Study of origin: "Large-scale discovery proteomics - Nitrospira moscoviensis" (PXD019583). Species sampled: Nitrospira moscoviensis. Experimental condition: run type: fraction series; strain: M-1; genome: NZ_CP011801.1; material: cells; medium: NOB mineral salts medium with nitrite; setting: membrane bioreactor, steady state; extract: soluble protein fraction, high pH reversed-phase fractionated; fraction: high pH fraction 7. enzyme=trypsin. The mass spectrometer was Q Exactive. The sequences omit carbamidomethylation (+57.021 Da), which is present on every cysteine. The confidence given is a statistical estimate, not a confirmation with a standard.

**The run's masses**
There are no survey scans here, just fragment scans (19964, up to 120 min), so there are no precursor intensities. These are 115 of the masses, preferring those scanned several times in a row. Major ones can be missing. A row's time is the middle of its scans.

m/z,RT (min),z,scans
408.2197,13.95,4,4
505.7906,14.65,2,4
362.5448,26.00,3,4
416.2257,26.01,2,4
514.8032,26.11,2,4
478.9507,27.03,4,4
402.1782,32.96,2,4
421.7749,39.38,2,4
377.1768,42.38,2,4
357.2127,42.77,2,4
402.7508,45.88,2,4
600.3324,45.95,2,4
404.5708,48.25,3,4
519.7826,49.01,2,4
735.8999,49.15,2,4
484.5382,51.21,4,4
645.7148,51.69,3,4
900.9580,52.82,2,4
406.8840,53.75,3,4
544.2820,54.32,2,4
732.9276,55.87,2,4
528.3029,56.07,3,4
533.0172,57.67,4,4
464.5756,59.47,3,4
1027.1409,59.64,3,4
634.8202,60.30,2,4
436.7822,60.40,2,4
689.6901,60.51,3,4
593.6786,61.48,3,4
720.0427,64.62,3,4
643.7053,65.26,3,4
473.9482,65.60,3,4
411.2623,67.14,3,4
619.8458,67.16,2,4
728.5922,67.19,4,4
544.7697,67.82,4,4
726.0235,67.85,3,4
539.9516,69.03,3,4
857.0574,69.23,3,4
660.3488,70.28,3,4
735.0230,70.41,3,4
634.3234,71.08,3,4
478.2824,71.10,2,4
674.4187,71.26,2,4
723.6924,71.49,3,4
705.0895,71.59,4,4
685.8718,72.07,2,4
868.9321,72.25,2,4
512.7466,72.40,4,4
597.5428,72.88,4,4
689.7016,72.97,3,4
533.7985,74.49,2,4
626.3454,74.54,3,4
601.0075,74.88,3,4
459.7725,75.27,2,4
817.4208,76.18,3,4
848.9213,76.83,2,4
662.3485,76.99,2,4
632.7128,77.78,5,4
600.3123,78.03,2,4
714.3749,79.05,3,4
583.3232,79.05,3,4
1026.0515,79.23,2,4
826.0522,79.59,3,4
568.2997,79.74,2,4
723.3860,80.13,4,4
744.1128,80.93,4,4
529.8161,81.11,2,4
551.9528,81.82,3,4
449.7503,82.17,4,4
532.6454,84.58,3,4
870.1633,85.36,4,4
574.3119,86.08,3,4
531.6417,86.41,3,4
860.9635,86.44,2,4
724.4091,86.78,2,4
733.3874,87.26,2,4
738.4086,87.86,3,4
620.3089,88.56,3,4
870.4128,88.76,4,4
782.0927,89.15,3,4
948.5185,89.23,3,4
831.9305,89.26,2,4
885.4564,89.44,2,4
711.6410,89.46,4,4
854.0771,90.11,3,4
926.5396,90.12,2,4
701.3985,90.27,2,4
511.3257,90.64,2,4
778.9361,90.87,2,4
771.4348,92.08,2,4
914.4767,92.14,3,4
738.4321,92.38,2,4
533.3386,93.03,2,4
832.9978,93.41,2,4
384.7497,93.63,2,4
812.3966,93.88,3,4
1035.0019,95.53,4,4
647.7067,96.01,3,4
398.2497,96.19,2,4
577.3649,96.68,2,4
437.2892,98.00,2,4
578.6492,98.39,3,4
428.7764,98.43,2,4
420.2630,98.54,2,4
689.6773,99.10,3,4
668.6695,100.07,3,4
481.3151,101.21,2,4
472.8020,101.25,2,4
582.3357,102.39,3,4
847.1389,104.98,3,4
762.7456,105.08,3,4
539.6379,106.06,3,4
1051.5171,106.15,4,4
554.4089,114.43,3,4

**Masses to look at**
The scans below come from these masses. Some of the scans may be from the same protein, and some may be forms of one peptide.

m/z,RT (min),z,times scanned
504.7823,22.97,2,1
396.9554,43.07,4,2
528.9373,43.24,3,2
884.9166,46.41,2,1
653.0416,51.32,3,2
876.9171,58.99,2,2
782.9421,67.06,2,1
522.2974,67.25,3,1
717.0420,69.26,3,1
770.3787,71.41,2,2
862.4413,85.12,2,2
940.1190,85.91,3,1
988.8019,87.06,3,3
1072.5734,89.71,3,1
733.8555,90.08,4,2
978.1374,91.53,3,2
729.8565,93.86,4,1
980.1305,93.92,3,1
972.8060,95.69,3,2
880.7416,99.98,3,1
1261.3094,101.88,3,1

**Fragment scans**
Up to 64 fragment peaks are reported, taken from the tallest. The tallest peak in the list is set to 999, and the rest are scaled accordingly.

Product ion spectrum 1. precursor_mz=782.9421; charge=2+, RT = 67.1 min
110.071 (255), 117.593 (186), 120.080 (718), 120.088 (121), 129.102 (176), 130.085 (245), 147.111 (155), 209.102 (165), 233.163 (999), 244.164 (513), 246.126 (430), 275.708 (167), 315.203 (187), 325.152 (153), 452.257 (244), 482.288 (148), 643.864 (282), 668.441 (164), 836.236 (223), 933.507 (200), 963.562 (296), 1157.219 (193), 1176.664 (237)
Leading candidate: FIQGGVADVLLHAPK
Estimated probability: 90%
Competing matches: none
Interpreted peaks:
147.11 y1
244.16 y2
315.20 y3
452.26 y4
963.56 y9
482.29 y9++
1176.66 y12
129.10 y1-H2O
130.09 y1-NH3
643.86 y13-H2O++
233.16 a2
209.10 internal HA
110.07 H immonium
120.08 F immonium

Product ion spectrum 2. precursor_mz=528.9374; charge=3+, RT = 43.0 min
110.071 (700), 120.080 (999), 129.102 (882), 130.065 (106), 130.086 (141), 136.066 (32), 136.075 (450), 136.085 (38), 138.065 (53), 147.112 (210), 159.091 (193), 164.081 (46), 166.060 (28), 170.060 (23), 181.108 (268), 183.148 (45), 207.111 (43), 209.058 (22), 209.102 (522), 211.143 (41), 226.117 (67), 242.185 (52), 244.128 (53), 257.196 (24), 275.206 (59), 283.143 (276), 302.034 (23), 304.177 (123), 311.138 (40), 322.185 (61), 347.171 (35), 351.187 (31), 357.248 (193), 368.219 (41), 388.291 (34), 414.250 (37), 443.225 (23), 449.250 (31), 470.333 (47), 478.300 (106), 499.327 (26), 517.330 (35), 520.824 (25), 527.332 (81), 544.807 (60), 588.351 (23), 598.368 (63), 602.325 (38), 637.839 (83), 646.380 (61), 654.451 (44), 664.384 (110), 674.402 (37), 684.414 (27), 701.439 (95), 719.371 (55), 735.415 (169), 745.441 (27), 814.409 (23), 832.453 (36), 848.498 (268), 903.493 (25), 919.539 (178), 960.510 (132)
Leading candidate: FYADKGAWEELKK
Estimated probability: 99%
Competing matches: none
Interpreted peaks:
147.11 y1
275.21 y2
388.29 y3
517.33 y4
646.38 y5
832.45 y6
903.49 y7
960.51 y8
544.81 y9++
602.33 y10++
637.84 y11++
719.37 y12++
311.14 b2
129.10 y1-H2O
130.09 y1-NH3
257.20 y2-H2O
499.33 y4-H2O
283.14 a2
120.08 F immonium
136.08 Y immonium
159.09 W immonium

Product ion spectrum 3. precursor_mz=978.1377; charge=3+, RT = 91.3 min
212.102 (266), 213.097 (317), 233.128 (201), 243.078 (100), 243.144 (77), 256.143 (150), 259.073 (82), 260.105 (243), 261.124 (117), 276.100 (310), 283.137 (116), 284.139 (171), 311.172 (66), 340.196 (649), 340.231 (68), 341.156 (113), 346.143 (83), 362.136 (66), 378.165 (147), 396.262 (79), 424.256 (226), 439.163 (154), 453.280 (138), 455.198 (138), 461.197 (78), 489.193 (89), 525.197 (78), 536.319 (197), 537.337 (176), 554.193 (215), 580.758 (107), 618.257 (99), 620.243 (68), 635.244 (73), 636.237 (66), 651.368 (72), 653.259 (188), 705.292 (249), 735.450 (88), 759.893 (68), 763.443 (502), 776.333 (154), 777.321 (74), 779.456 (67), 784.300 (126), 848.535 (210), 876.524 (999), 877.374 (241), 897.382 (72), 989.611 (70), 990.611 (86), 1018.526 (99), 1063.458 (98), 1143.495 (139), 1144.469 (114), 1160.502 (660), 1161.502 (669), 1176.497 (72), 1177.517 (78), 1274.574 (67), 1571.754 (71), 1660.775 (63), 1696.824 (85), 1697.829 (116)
Leading candidate: M[+15.9949]QYDVMIPGGKPVGGLIPWTASYNQGH
Estimated probability: 99%
Competing matches: none
Interpreted peaks:
213.10 y2
341.16 y3
455.20 y4
618.26 y5
705.29 y6
776.33 y7
877.37 y8
1063.46 y9
1160.50 y10
580.76 y10++
1696.82 y16
1018.53 y20++
276.10 b2
439.16 b3
554.19 b4
653.26 b5
784.30 b6
897.38 b7
1143.50 y10-NH3
212.10 b2-CH4SO
259.07 b2-NH3
635.24 b5-H2O
636.24 b5-NH3
243.14 internal GGK
311.17 internal PVGG
340.20 internal PGGK
346.14 internal DVM
378.17 internal YDV
424.26 internal PVGGL
536.32 internal PGGKPV
537.34 internal PVGGLI
1161.50 y10 isotope
1697.83 y16 isotope

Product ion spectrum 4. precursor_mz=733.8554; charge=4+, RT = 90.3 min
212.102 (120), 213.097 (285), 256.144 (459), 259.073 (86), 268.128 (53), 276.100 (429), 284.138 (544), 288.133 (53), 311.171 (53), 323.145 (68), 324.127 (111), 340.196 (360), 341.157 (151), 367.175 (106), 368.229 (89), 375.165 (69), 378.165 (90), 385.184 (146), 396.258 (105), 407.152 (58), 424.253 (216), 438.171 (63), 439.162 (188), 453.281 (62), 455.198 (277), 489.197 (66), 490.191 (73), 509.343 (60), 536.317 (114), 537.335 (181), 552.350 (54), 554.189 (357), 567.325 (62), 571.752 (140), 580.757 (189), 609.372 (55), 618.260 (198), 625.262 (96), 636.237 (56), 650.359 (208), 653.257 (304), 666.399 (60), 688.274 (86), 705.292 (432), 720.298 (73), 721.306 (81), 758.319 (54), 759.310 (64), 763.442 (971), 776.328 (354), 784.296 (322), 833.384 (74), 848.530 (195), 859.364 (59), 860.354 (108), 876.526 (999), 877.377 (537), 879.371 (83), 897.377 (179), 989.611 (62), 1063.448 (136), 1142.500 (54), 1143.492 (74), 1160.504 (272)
Same neutral mass as scan 3, at another charge. Shared peaks include scan 3's y4, y5, y6, y7, y8, y9, y10 and y10++.
Leading candidate: M[+15.9949]QYDVMIPGGKPVGGLIPWTASYNQGH
Estimated probability: 99%
Competing matches: none
Interpreted peaks:
213.10 y2
341.16 y3
455.20 y4
618.26 y5
705.29 y6
776.33 y7
877.38 y8
1063.45 y9
1160.50 y10
580.76 y10++
276.10 b2
439.16 b3
554.19 b4
653.26 b5
784.30 b6
897.38 b7
323.15 y3-H2O
324.13 y3-NH3
438.17 y4-NH3
758.32 y7-H2O
859.36 y8-H2O
860.35 y8-NH3
1142.50 y10-H2O
571.75 y10-H2O++
212.10 b2-CH4SO
259.07 b2-NH3
375.17 b3-CH4SO
490.19 b4-CH4SO
636.24 b5-NH3
720.30 b6-CH4SO
833.38 b7-CH4SO
879.37 b7-H2O
625.26 a5
256.14 internal PW-CO
284.14 internal PW
288.13 internal WT
311.17 internal PVGG
340.20 internal PGGK
367.18 internal PWT-H2O
378.17 internal YDV
385.18 internal PWT
407.15 internal QYD
424.25 internal PVGGL
536.32 internal PGGKPV
537.34 internal PVGGLI

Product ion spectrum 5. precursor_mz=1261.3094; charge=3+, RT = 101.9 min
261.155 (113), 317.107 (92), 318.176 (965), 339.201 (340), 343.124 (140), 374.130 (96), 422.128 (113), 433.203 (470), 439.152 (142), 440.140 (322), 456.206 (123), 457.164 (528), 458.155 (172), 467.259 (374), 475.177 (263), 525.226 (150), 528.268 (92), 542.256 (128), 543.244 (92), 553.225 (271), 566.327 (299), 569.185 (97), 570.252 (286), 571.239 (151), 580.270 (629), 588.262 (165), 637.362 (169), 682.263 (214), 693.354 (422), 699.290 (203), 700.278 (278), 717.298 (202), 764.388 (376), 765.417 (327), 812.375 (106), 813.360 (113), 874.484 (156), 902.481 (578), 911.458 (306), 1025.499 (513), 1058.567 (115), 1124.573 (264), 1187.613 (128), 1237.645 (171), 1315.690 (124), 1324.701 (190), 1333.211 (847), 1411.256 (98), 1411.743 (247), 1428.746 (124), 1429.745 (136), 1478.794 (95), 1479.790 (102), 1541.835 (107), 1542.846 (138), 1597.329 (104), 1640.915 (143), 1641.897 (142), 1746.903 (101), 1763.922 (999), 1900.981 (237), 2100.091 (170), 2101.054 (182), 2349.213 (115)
Leading candidate: NSDGTIEIEGVPQIQVAQHPSTGALLVNFALFDGGGK selected as M+2
Estimated probability: 98%
Competing matches: none
Interpreted peaks:
261.16 y3
318.18 y4
433.20 y5
580.27 y6
693.35 y7
764.39 y8
911.46 y9
1025.50 y10
1124.57 y11
1237.65 y12
1478.79 y15
1763.92 y18
1900.98 y19
2100.09 y21
1333.21 y26++
1411.26 y28++
317.11 b3
374.13 b4
475.18 b5
588.26 b6
717.30 b7
1746.90 y18-NH3
1324.70 y26-NH3++
457.16 b5-H2O
458.16 b5-NH3
570.25 b6-H2O
571.24 b6-NH3
699.29 b7-H2O
700.28 b7-NH3
812.38 b8-H2O
813.36 b8-NH3
339.20 internal PQI
467.26 internal PQIQ
566.33 internal PQIQV
637.36 internal PQIQVA
1479.79 y15 isotope

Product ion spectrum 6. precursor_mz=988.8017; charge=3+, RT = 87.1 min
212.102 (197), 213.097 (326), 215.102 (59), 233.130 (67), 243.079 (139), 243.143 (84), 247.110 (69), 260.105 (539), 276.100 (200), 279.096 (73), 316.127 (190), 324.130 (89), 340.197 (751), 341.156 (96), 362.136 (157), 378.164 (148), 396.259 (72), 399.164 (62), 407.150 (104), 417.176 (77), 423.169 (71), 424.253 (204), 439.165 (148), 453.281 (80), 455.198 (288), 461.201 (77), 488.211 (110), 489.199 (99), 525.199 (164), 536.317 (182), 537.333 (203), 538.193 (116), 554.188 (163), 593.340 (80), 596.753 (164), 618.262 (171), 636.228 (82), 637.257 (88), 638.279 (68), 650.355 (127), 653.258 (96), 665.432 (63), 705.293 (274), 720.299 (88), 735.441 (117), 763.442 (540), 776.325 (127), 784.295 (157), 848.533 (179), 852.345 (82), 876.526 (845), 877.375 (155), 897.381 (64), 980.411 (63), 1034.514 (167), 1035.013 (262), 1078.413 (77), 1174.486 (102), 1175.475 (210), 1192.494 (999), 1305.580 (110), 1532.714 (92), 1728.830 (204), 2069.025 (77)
Relative to scan 4, this peptide measures about 31.99 Da heavier. The peaks in common include that scan's b7, y2, y3, y4, y5, y6, y7 and y8. Moved by the same mass, divided by the ion's charge: that scan's y10 to 1192.49, y10++ to 596.75.
Leading candidate: MQYDVM[+15.9949]IPGGKPVGGLIPW[+31.9898]TASYNQGH
Estimated probability: 75%
Competing matches: M[+15.9949]QYDVMIPGGKPVGGLIPW[+31.9898]TASYNQGH (15%)
Interpreted peaks, assuming the first:
213.10 y2
341.16 y3
455.20 y4
618.26 y5
705.29 y6
776.33 y7
877.38 y8
1192.49 y10
596.75 y10++
1305.58 y11
1532.71 y14
1728.83 y16
1034.51 y20++
260.11 b2
423.17 b3
538.19 b4
637.26 b5
784.30 b6
897.38 b7
324.13 y3-NH3
1078.41 y9-NH3
1174.49 y10-H2O
1175.48 y10-NH3
243.08 b2-NH3
720.30 b6-CH4SO
212.10 internal PGG
215.10 internal DV
243.14 internal GGK
247.11 internal VM[+15.9949]
279.10 internal YD
316.13 internal PW[+31.9898]
340.20 internal PGGK
362.14 internal DVM[+15.9949]
378.16 internal YDV
399.16 internal PW[+31.9898]T-H2O
417.18 internal PW[+31.9898]T
424.25 internal PVGGL
488.21 internal PW[+31.9898]TA
525.20 internal YDVM[+15.9949]
536.32 internal PGGKPV
537.33 internal PVGGLI
1035.01 y20++ isotope

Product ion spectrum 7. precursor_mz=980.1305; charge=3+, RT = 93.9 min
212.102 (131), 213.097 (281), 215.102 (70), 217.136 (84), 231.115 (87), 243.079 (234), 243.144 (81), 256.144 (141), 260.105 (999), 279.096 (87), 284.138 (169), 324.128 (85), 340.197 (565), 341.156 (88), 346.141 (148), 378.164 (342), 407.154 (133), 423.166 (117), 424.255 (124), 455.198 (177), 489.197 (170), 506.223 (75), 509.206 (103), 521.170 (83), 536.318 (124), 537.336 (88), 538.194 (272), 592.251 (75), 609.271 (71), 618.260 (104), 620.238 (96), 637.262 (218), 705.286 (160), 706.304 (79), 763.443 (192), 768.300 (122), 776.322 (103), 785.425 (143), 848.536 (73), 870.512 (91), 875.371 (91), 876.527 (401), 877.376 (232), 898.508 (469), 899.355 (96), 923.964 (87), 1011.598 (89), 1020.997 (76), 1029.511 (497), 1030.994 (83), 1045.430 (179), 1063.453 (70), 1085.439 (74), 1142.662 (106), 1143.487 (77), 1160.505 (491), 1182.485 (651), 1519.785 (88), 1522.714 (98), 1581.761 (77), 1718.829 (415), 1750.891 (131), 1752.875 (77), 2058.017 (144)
Leading candidate: unidentified

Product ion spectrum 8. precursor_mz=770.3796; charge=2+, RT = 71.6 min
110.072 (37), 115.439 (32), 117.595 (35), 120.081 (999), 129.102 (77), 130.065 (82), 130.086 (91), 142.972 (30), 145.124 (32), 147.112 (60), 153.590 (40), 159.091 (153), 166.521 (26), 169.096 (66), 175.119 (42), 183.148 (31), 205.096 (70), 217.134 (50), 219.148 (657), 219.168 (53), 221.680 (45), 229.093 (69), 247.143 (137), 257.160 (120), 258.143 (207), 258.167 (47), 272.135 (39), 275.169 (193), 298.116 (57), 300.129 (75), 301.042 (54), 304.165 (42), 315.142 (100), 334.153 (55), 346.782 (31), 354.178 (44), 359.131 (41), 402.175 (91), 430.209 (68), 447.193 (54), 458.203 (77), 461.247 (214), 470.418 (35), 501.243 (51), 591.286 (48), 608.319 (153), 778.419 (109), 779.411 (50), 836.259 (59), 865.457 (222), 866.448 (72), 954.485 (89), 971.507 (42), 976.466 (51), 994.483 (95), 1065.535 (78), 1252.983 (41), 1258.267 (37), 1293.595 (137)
Leading candidate: VFGGNAESGLFWQK
Estimated probability: 99%
Competing matches: none
Interpreted peaks:
147.11 y1
275.17 y2
461.25 y3
608.32 y4
778.42 y6
865.46 y7
994.48 y8
1065.54 y9
247.14 b2
304.17 b3
129.10 y1-H2O
130.09 y1-NH3
257.16 y2-H2O
258.14 y2-NH3
591.29 y4-NH3
458.20 b5-NH3
219.15 a2
205.10 internal FG
229.09 internal GGN
300.13 internal GGNA
315.14 internal WQ
334.15 internal FW
120.08 F immonium
159.09 W immonium

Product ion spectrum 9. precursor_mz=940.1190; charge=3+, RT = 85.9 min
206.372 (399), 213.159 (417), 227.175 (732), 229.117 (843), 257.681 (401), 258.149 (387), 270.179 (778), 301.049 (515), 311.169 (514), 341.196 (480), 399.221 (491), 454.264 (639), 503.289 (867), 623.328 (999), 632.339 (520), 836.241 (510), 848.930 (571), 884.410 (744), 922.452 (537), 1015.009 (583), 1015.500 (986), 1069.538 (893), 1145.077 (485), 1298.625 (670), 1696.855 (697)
Leading candidate: unknown

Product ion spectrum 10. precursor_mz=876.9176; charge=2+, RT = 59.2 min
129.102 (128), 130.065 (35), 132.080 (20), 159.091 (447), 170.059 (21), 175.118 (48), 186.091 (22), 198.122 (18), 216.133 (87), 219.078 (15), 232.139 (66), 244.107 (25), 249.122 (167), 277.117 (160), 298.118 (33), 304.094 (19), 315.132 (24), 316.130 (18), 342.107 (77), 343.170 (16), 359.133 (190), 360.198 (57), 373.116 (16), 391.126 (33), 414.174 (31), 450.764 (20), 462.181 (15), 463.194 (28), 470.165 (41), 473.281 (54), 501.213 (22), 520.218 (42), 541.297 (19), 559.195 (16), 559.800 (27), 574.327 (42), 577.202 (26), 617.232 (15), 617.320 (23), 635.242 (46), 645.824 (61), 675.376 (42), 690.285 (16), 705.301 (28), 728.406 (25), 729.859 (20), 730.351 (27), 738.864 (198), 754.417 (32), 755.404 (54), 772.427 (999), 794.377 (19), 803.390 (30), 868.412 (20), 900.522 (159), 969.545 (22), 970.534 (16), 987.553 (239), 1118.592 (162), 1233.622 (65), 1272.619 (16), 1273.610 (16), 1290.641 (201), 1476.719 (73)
Leading candidate: FEWGDMSKPTTLQGR
Estimated probability: 99%
Competing matches: none
Interpreted peaks:
175.12 y1
232.14 y2
360.20 y3
473.28 y4
574.33 y5
675.38 y6
772.43 y7
900.52 y8
450.76 y8++
987.55 y9
1118.59 y10
559.80 y10++
1233.62 y11
1290.64 y12
645.82 y12++
1476.72 y13
738.86 y13++
803.39 y14++
277.12 b2
463.19 b3
520.22 b4
635.24 b5
343.17 y3-NH3
754.42 y7-H2O
755.40 y7-NH3
969.55 y9-H2O
970.53 y9-NH3
1272.62 y12-H2O
1273.61 y12-NH3
729.86 y13-H2O++
730.35 y13-NH3++
794.38 y14-H2O++
617.23 b5-H2O
249.12 a2
868.41 parent-NH3++
198.12 internal SK-H2O
216.13 internal SK
219.08 internal MS
244.11 internal WG
298.12 internal EW-H2O
304.09 internal GDM
316.13 internal EW
359.13 internal WGD
391.13 internal GDMS
541.30 internal PTTLQ
159.09 W immonium

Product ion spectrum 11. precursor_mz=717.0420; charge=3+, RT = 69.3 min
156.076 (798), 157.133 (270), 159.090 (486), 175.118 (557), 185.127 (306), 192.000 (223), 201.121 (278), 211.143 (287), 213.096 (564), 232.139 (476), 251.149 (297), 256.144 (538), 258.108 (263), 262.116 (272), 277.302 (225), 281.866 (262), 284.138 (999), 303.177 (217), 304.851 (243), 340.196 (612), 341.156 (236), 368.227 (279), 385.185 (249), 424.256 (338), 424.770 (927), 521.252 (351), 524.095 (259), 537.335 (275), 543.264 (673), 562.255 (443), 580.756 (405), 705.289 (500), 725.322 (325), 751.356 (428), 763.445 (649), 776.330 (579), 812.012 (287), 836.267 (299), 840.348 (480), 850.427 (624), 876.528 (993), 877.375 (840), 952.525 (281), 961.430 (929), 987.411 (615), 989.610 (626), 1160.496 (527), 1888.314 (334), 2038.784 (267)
Relative to scan 3, the neutral mass is about 783.29 Da lighter. Shared peaks include that scan's y2, y3, y6, y7, y8, y10 and y10++.
Leading candidate: IPGGKPVGGLIPWTASYNQGH
Estimated probability: 99%
Competing matches: none
Interpreted peaks:
156.08 y1
213.10 y2
341.16 y3
705.29 y6
776.33 y7
877.38 y8
1160.50 y10
580.76 y10++
211.14 b2
763.45 b9
876.53 b10
989.61 b11
340.20 internal PGGK
385.19 internal PWT
424.26 internal PVGGL
537.34 internal PVGGLI
159.09 W immonium

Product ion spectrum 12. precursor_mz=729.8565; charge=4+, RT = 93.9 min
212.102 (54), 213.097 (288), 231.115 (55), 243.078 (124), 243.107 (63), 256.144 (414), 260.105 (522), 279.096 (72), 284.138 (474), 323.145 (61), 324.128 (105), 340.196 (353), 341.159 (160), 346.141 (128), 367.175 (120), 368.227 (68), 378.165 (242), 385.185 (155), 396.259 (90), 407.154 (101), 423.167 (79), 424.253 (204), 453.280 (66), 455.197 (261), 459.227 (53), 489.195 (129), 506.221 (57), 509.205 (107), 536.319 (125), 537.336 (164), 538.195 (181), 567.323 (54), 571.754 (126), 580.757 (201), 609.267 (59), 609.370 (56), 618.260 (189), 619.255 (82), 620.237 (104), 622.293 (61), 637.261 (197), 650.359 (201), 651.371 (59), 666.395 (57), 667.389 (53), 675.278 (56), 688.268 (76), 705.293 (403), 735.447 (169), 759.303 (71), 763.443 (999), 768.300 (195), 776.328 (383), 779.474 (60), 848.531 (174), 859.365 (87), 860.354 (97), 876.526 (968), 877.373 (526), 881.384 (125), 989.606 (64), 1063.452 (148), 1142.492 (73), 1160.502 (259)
Against scan 3, the neutral mass is about 15.99 Da lighter. Shared peaks include scan 3's y4, y5, y6, y7, y8, y9, y10 and y10++. Moved by the same mass: scan 3's b2 to 260.11, b3 to 423.17, b4 to 538.20, b5 to 637.26, b6 to 768.30.
Leading candidate: MQYDVMIPGGKPVGGLIPWTASYNQGH
Estimated probability: 99%
Competing matches: none
Interpreted peaks:
213.10 y2
341.16 y3
455.20 y4
618.26 y5
705.29 y6
776.33 y7
877.37 y8
1063.45 y9
1160.50 y10
580.76 y10++
260.11 b2
423.17 b3
538.20 b4
637.26 b5
768.30 b6
881.38 b7
323.15 y3-H2O
324.13 y3-NH3
688.27 y6-NH3
759.30 y7-NH3
859.37 y8-H2O
860.35 y8-NH3
1142.49 y10-H2O
571.75 y10-H2O++
243.08 b2-NH3
619.26 b5-H2O
620.24 b5-NH3
609.27 a5
212.10 internal PGG
231.12 internal VM
243.11 internal NQ
256.14 internal PW-CO
279.10 internal YD
284.14 internal PW
340.20 internal PGGK
346.14 internal DVM
367.18 internal PWT-H2O
378.17 internal YDV
385.19 internal PWT
407.15 internal QYD
424.25 internal PVGGL
459.23 internal DVMI
506.22 internal QYDV
509.21 internal YDVM
536.32 internal PGGKPV
537.34 internal PVGGLI

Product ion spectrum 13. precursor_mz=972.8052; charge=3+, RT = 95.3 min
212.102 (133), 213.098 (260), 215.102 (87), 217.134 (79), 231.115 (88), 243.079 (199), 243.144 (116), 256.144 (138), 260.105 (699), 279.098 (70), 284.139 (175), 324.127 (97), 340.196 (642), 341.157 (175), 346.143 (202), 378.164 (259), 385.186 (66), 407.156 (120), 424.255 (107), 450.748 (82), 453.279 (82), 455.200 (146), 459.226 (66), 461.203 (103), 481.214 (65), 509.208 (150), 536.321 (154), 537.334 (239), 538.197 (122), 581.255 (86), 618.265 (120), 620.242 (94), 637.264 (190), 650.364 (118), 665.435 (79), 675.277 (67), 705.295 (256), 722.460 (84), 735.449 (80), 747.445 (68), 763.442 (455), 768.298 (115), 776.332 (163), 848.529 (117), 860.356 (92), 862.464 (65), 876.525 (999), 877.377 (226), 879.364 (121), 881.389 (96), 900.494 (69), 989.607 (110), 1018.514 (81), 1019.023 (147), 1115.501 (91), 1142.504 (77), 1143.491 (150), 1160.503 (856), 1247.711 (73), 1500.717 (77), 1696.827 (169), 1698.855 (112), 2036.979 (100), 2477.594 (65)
Same neutral mass as scan 12, in a different charge state. Recurring here: scan 12's y2, y3, y4, y5, y6, y7, y8 and y10.
Leading candidate: MQYDVMIPGGKPVGGLIPWTASYNQGH
Estimated probability: 99%
Competing matches: none
Interpreted peaks:
213.10 y2
341.16 y3
455.20 y4
618.27 y5
705.30 y6
776.33 y7
877.38 y8
1160.50 y10
1500.72 y14
1696.83 y16
1018.51 y20++
260.11 b2
538.20 b4
637.26 b5
768.30 b6
881.39 b7
324.13 y3-NH3
860.36 y8-NH3
1142.50 y10-H2O
1143.49 y10-NH3
243.08 b2-NH3
620.24 b5-NH3
212.10 internal PGG
215.10 internal DV
231.12 internal VM
243.14 internal GGK
256.14 internal PW-CO
279.10 internal YD
284.14 internal PW
340.20 internal PGGK
346.14 internal DVM
378.16 internal YDV
385.19 internal PWT
407.16 internal QYD
424.26 internal PVGGL
459.23 internal DVMI
509.21 internal YDVM
536.32 internal PGGKPV
1019.02 y20++ isotope

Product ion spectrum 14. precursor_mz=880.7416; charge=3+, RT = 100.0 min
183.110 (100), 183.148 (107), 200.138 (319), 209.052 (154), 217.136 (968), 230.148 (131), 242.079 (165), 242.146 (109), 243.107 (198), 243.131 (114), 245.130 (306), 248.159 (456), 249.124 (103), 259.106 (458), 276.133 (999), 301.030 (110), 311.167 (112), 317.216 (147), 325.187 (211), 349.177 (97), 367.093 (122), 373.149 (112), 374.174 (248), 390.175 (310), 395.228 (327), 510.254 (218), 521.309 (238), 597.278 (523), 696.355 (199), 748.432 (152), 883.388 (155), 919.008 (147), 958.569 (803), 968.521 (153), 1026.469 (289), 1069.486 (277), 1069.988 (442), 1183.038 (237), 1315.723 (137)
Leading candidate: FQNLSGIDFDRWGNMYVSDFTK
Estimated probability: 90%
Competing matches: none
Interpreted peaks:
248.16 y2
395.23 y3
510.25 y4
597.28 y5
696.36 y6
883.39 y14++
1069.49 y18++
1183.04 y20++
276.13 b2
390.18 b3
230.15 y2-H2O
259.11 b2-NH3
373.15 b3-NH3
243.11 internal QN
249.12 internal FT
1069.99 y18++ isotope
Probable co-eluting peptide: MLEAADGLPINLGFLGK [z=2] - b2 245.13, y3 317.22, b3 374.17, y7 748.43, y9 958.57

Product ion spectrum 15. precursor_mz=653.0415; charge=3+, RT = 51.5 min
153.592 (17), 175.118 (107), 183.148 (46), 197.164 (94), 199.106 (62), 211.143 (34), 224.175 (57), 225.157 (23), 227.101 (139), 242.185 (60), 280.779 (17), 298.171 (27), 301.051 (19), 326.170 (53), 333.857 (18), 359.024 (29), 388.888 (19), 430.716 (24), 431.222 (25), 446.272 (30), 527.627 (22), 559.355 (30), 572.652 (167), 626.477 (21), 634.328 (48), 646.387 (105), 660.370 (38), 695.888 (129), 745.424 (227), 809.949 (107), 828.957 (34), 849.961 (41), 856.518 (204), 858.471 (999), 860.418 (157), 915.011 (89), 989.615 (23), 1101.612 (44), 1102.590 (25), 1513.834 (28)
Leading candidate: unassigned

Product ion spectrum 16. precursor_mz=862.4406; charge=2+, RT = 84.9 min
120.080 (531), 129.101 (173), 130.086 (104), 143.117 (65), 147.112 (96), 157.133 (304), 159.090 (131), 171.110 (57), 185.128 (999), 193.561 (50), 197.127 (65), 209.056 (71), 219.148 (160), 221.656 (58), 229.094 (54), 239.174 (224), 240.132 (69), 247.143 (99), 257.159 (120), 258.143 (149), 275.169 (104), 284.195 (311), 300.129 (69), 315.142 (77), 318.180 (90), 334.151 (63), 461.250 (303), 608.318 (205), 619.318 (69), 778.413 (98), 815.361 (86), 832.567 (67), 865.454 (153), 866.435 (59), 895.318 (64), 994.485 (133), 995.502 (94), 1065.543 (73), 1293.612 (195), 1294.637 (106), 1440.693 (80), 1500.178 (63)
Compared with scan 8, the neutral mass is about 184.12 Da heavier. Shared peaks include scan 8's y1, y2, y3, y4, y6, y7, y8 and y9.
Leading candidate: IAVFGGNAESGLFWQK
Estimated probability: 99%
Competing matches: none
Interpreted peaks:
147.11 y1
275.17 y2
461.25 y3
608.32 y4
778.41 y6
865.45 y7
994.49 y8
1065.54 y9
1293.61 y12
1440.69 y13
185.13 b2
284.20 b3
129.10 y1-H2O
130.09 y1-NH3
257.16 y2-H2O
258.14 y2-NH3
157.13 a2
143.12 internal AV-CO
171.11 internal AV
219.15 internal VF-CO
229.09 internal GGN
247.14 internal VF
300.13 internal GGNA
315.14 internal WQ
318.18 internal AVF
334.15 internal FW
120.08 F immonium
159.09 W immonium

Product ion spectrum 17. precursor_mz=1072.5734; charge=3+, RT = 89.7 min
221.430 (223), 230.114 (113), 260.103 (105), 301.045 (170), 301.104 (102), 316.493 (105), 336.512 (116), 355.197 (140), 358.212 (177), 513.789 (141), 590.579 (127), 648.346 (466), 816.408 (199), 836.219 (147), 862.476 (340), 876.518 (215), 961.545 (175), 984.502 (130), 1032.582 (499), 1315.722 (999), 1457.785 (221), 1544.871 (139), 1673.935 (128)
Leading candidate: VKSEDGTVPAPFIVTQSAAPSVAVTLPATGFR selected as M+2
Estimated probability: 90%
Competing matches: none
Interpreted peaks:
648.35 y6
862.48 y8
961.55 y9
1032.58 y10
816.41 b8
984.50 b10
230.11 internal TQ
355.20 internal GTVP
358.21 internal PFI

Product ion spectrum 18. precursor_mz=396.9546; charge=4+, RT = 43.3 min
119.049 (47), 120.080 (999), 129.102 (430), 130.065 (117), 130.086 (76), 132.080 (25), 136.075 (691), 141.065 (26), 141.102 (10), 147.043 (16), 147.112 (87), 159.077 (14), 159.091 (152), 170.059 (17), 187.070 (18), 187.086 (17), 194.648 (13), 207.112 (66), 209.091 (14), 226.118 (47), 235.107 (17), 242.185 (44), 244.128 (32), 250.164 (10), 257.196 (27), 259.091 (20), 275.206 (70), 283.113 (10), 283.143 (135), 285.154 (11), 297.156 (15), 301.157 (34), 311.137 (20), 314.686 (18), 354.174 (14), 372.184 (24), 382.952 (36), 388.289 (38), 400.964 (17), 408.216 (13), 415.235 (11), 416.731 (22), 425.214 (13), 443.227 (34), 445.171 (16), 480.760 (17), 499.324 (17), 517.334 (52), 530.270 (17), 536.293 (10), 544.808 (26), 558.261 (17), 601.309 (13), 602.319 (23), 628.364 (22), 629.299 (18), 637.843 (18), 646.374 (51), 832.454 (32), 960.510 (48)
The same neutral mass as scan 2, in a different charge state and at about the same time. Shared peaks include scan 2's y3, y4, y5, y6, y8, y9++, y10++ and y11++.
Leading candidate: FYADKGAWEELKK
Estimated probability: 99%
Competing matches: none
Interpreted peaks:
147.11 y1
275.21 y2
388.29 y3
194.65 y3++
517.33 y4
646.37 y5
832.45 y6
416.73 y6++
960.51 y8
480.76 y8++
544.81 y9++
602.32 y10++
637.84 y11++
311.14 b2
129.10 y1-H2O
130.09 y1-NH3
257.20 y2-H2O
499.32 y4-H2O
250.16 y4-H2O++
628.36 y5-H2O
314.69 y5-H2O++
408.22 y6-NH3++
536.29 y9-NH3++
283.14 a2
159.08 internal AD-CO
187.07 internal AD
207.11 internal YA-CO
235.11 internal YA
242.19 internal LK
244.13 internal DK
259.09 internal EE
372.18 internal ADKG
445.17 internal WEE
120.08 F immonium
136.08 Y immonium
159.09 W immonium

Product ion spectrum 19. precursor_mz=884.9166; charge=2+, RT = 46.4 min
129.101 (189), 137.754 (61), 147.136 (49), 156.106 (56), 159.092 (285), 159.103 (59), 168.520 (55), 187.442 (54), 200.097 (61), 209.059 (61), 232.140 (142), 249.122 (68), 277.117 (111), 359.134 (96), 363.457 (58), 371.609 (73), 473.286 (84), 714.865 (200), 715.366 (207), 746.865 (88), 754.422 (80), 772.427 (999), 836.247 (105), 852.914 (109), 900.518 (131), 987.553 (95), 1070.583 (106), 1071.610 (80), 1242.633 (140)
Compared with scan 10, the neutral mass is about 16.00 Da heavier. Shared peaks include that scan's b2, y2, y4, y7, y8 and y9. Shifted by that mass, divided by the ion's charge: scan 10's y13++ to 746.87.
Leading candidate: FEWGDM[+15.9949]SKPTTLQGR
Estimated probability: 90%
Competing matches: none
Interpreted peaks:
232.14 y2
473.29 y4
772.43 y7
900.52 y8
987.55 y9
746.87 y13++
277.12 b2
754.42 y7-H2O
1242.63 y12-CH4SO
714.87 y13-CH4SO++
249.12 a2
852.91 parent-CH4SO++
359.13 internal WGD
159.09 W immonium
715.37 y13-CH4SO++ isotope

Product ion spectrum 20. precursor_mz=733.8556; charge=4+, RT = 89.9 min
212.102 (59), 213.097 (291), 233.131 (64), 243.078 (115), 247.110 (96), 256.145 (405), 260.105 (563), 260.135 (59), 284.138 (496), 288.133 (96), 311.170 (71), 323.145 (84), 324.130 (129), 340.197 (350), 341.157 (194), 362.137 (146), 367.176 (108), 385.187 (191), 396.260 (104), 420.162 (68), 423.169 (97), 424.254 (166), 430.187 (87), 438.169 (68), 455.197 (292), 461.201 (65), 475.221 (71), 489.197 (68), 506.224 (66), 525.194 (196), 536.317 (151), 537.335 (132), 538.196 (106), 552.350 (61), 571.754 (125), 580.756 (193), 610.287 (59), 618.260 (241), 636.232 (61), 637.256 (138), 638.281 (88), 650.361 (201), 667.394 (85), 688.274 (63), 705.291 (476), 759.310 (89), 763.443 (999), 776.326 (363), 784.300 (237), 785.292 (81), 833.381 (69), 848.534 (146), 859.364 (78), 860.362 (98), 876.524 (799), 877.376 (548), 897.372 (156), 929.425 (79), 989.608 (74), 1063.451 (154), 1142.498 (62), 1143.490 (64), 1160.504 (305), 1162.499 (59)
Same precursor as scan 4 and at about the same time. A modification may sit on another residue here, which would move the fragments between the two sites. The peaks in common include that scan's y4, y5, y6, y7, y8, y9, y10 and y10++.
Leading candidate: MQYDVM[+15.9949]IPGGKPVGGLIPWTASYNQGH
Estimated probability: 99%
Competing matches: none
Interpreted peaks:
213.10 y2
341.16 y3
455.20 y4
618.26 y5
705.29 y6
776.33 y7
877.38 y8
1063.45 y9
1160.50 y10
580.76 y10++
260.11 b2
423.17 b3
538.20 b4
637.26 b5
784.30 b6
897.37 b7
323.15 y3-H2O
324.13 y3-NH3
438.17 y4-NH3
688.27 y6-NH3
759.31 y7-NH3
859.36 y8-H2O
430.19 y8-H2O++
1142.50 y10-H2O
1143.49 y10-NH3
571.75 y10-H2O++
243.08 b2-NH3
833.38 b7-CH4SO
212.10 internal PGG
247.11 internal VM[+15.9949]
256.15 internal PW-CO
260.14 internal WT-CO
284.14 internal PW
288.13 internal WT
311.17 internal PVGG
340.20 internal PGGK
362.14 internal DVM[+15.9949]
367.18 internal PWT-H2O
385.19 internal PWT
424.25 internal PVGGL
475.22 internal DVM[+15.9949]I
506.22 internal QYDV
536.32 internal PGGKPV
537.34 internal PVGGLI

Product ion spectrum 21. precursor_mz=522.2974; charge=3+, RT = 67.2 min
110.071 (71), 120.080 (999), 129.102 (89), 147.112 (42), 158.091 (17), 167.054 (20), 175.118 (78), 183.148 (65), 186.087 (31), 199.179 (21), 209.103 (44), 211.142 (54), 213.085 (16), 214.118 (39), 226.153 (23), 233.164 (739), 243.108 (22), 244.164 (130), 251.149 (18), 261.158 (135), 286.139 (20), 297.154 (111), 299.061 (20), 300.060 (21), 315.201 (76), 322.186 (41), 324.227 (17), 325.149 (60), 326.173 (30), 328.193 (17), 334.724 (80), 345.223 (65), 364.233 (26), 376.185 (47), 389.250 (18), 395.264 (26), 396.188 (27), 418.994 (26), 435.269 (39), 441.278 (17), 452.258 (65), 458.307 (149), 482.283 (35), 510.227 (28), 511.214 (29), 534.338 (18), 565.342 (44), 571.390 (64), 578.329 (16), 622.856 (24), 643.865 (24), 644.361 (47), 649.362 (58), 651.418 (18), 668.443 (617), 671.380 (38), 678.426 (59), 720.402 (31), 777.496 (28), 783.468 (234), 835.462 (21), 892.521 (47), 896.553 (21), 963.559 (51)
Same neutral mass as scan 1, in a different charge state and at about the same time. The peaks in common include scan 1's y1, y2, y3, y4, y9 and y9++.
Leading candidate: FIQGGVADVLLHAPK
Estimated probability: 99%
Competing matches: none
Interpreted peaks:
147.11 y1
244.16 y2
315.20 y3
452.26 y4
565.34 y5
678.43 y6
777.50 y7
389.25 y7++
892.52 y8
963.56 y9
482.28 y9++
261.16 b2
129.10 y1-H2O
226.15 y2-H2O
643.87 y13-H2O++
233.16 a2
158.09 internal QG-CO
186.09 internal QG
209.10 internal HA
214.12 internal GGV
243.11 internal QGG
251.15 internal LH
286.14 internal VAD
322.19 internal LHA
364.23 internal LLH
435.27 internal LLHA
110.07 H immonium
120.08 F immonium

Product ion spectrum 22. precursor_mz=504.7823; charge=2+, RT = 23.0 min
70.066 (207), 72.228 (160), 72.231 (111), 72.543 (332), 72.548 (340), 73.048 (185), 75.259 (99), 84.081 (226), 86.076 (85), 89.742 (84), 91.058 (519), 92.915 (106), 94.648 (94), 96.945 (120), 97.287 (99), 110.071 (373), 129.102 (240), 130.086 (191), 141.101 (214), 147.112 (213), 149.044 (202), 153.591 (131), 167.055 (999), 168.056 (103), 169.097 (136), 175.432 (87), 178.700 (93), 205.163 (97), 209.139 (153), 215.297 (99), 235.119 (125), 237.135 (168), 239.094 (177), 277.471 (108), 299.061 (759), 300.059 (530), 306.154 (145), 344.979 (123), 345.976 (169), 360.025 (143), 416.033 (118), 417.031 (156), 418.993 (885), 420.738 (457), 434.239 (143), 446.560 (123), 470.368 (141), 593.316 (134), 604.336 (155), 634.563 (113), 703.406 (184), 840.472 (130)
Leading candidate: APHVVAWTK
Estimated probability: 99%
Competing matches: none
Interpreted peaks:
147.11 y1
434.24 y3
604.34 y5
703.41 y6
840.47 y7
420.74 y7++
169.10 b2
306.15 b3
129.10 y1-H2O
130.09 y1-NH3
141.10 a2
70.07 P immonium
84.08 K-NH3 immonium
110.07 H immonium

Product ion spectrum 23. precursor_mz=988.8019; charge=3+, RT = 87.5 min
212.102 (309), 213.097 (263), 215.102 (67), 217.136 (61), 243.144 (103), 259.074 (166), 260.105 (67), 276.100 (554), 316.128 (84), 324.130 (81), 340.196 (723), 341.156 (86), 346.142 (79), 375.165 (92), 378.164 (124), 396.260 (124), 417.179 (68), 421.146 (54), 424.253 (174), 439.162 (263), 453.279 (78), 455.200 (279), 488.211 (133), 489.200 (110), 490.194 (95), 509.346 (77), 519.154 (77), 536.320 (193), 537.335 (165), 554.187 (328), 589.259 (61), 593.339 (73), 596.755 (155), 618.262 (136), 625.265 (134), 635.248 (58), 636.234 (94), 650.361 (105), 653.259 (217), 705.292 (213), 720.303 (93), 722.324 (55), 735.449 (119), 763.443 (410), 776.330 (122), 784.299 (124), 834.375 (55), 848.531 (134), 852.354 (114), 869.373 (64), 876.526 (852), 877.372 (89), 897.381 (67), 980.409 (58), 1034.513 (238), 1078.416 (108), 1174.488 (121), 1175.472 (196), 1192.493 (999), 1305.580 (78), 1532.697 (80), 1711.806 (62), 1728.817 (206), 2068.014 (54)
Relative to scan 20, the neutral mass is about 31.99 Da heavier. Recurring here: that scan's b7, y2, y3, y4, y5, y6, y7 and y8. Moved by the same mass, divided by the ion's charge: scan 20's y10 to 1192.49, y10++ to 596.76.
Leading candidate: M[+15.9949]QYDVMIPGGKPVGGLIPW[+31.9898]TASYNQGH
Estimated probability: 90%
Competing matches: none
Interpreted peaks:
213.10 y2
341.16 y3
455.20 y4
618.26 y5
705.29 y6
776.33 y7
877.37 y8
1192.49 y10
596.76 y10++
1305.58 y11
1532.70 y14
1728.82 y16
2068.01 y20
1034.51 y20++
276.10 b2
439.16 b3
554.19 b4
653.26 b5
784.30 b6
897.38 b7
324.13 y3-NH3
1078.42 y9-NH3
1174.49 y10-H2O
1175.47 y10-NH3
1711.81 y16-NH3
212.10 b2-CH4SO
259.07 b2-NH3
375.17 b3-CH4SO
490.19 b4-CH4SO
589.26 b5-CH4SO
635.25 b5-H2O
636.23 b5-NH3
720.30 b6-CH4SO
625.27 a5
215.10 internal DV
243.14 internal GGK
316.13 internal PW[+31.9898]
340.20 internal PGGK
346.14 internal DVM
378.16 internal YDV
417.18 internal PW[+31.9898]T
424.25 internal PVGGL
488.21 internal PW[+31.9898]TA
536.32 internal PGGKPV
537.34 internal PVGGLI

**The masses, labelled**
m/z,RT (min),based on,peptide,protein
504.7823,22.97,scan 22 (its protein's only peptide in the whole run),APHVVAWTK,Uncharacterized protein (A0A0K2GCG4) (rests on one peptide)
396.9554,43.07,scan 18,FYADKGAWEELKK,Uncharacterized protein (A0A0K2GIZ3)
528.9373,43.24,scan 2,FYADKGAWEELKK,Uncharacterized protein (A0A0K2GIZ3)
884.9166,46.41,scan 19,FEWGDM[+15.9949]SKPTTLQGR,Uncharacterized protein (A0A0K2GIZ3)
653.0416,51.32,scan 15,unassigned,-
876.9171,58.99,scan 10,FEWGDMSKPTTLQGR,Uncharacterized protein (A0A0K2GIZ3)
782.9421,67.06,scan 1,FIQGGVADVLLHAPK,SMP-30/Gluconolactonase/LRE-like region domain-containing protein (A0A0K2G820)
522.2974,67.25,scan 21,FIQGGVADVLLHAPK,SMP-30/Gluconolactonase/LRE-like region domain-containing protein (A0A0K2G820)
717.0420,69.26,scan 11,IPGGKPVGGLIPWTASYNQGH,Uncharacterized protein (A0A0K2GIZ3)
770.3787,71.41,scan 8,VFGGNAESGLFWQK,Uncharacterized protein (A0A0K2GIZ3)
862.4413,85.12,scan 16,IAVFGGNAESGLFWQK,Uncharacterized protein (A0A0K2GIZ3)
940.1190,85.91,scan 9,unassigned,-
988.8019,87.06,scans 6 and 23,M[+15.9949]QYDVMIPGGKPVGGLIPW[+31.9898]TASYNQGH,Uncharacterized protein (A0A0K2GIZ3)
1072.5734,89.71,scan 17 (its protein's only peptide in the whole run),VKSEDGTVPAPFIVTQSAAPSVAVTLPATGFR selected as M+2,N-acetylmuramoyl-L-alanine amidase (A0A0K2GFY4) (rests on one peptide)
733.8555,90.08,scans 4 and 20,MQYDVM[+15.9949]IPGGKPVGGLIPWTASYNQGH,Uncharacterized protein (A0A0K2GIZ3)
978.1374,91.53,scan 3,M[+15.9949]QYDVMIPGGKPVGGLIPWTASYNQGH,Uncharacterized protein (A0A0K2GIZ3)
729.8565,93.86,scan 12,MQYDVMIPGGKPVGGLIPWTASYNQGH,Uncharacterized protein (A0A0K2GIZ3)
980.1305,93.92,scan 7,unassigned,-
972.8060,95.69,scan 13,MQYDVMIPGGKPVGGLIPWTASYNQGH,Uncharacterized protein (A0A0K2GIZ3)
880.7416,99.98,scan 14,FQNLSGIDFDRWGNMYVSDFTK,SMP-30/Gluconolactonase/LRE-like region domain-containing protein (A0A0K2G820)
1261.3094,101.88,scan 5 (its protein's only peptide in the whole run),NSDGTIEIEGVPQIQVAQHPSTGALLVNFALFDGGGK selected as M+2,Uncharacterized protein (A0A0K2GCG4) (rests on one peptide)

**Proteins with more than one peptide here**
- Scans 1, 14 and 21: 2 peptides of SMP-30/Gluconolactonase/LRE-like region domain-containing protein (NITMOv2_0667, A0A0K2G820). These scans cover residues 97-111 and 243-264 of its 348 residues.
- Scans 2, 3, 4, 6, 8, 10, 11, 12, 13, 16, 18, 19, 20 and 23: 6 peptides of Uncharacterized protein (NITMOv2_4475, A0A0K2GIZ3). These scans cover residues 34-48, 63-78, 87-99 and 192-218 of its 218 residues.
- Scans 5 and 22: 2 peptides of Uncharacterized protein (NITMOv2_2235, A0A0K2GCG4). These scans cover residues 12-48 and 93-101 of its 141 residues.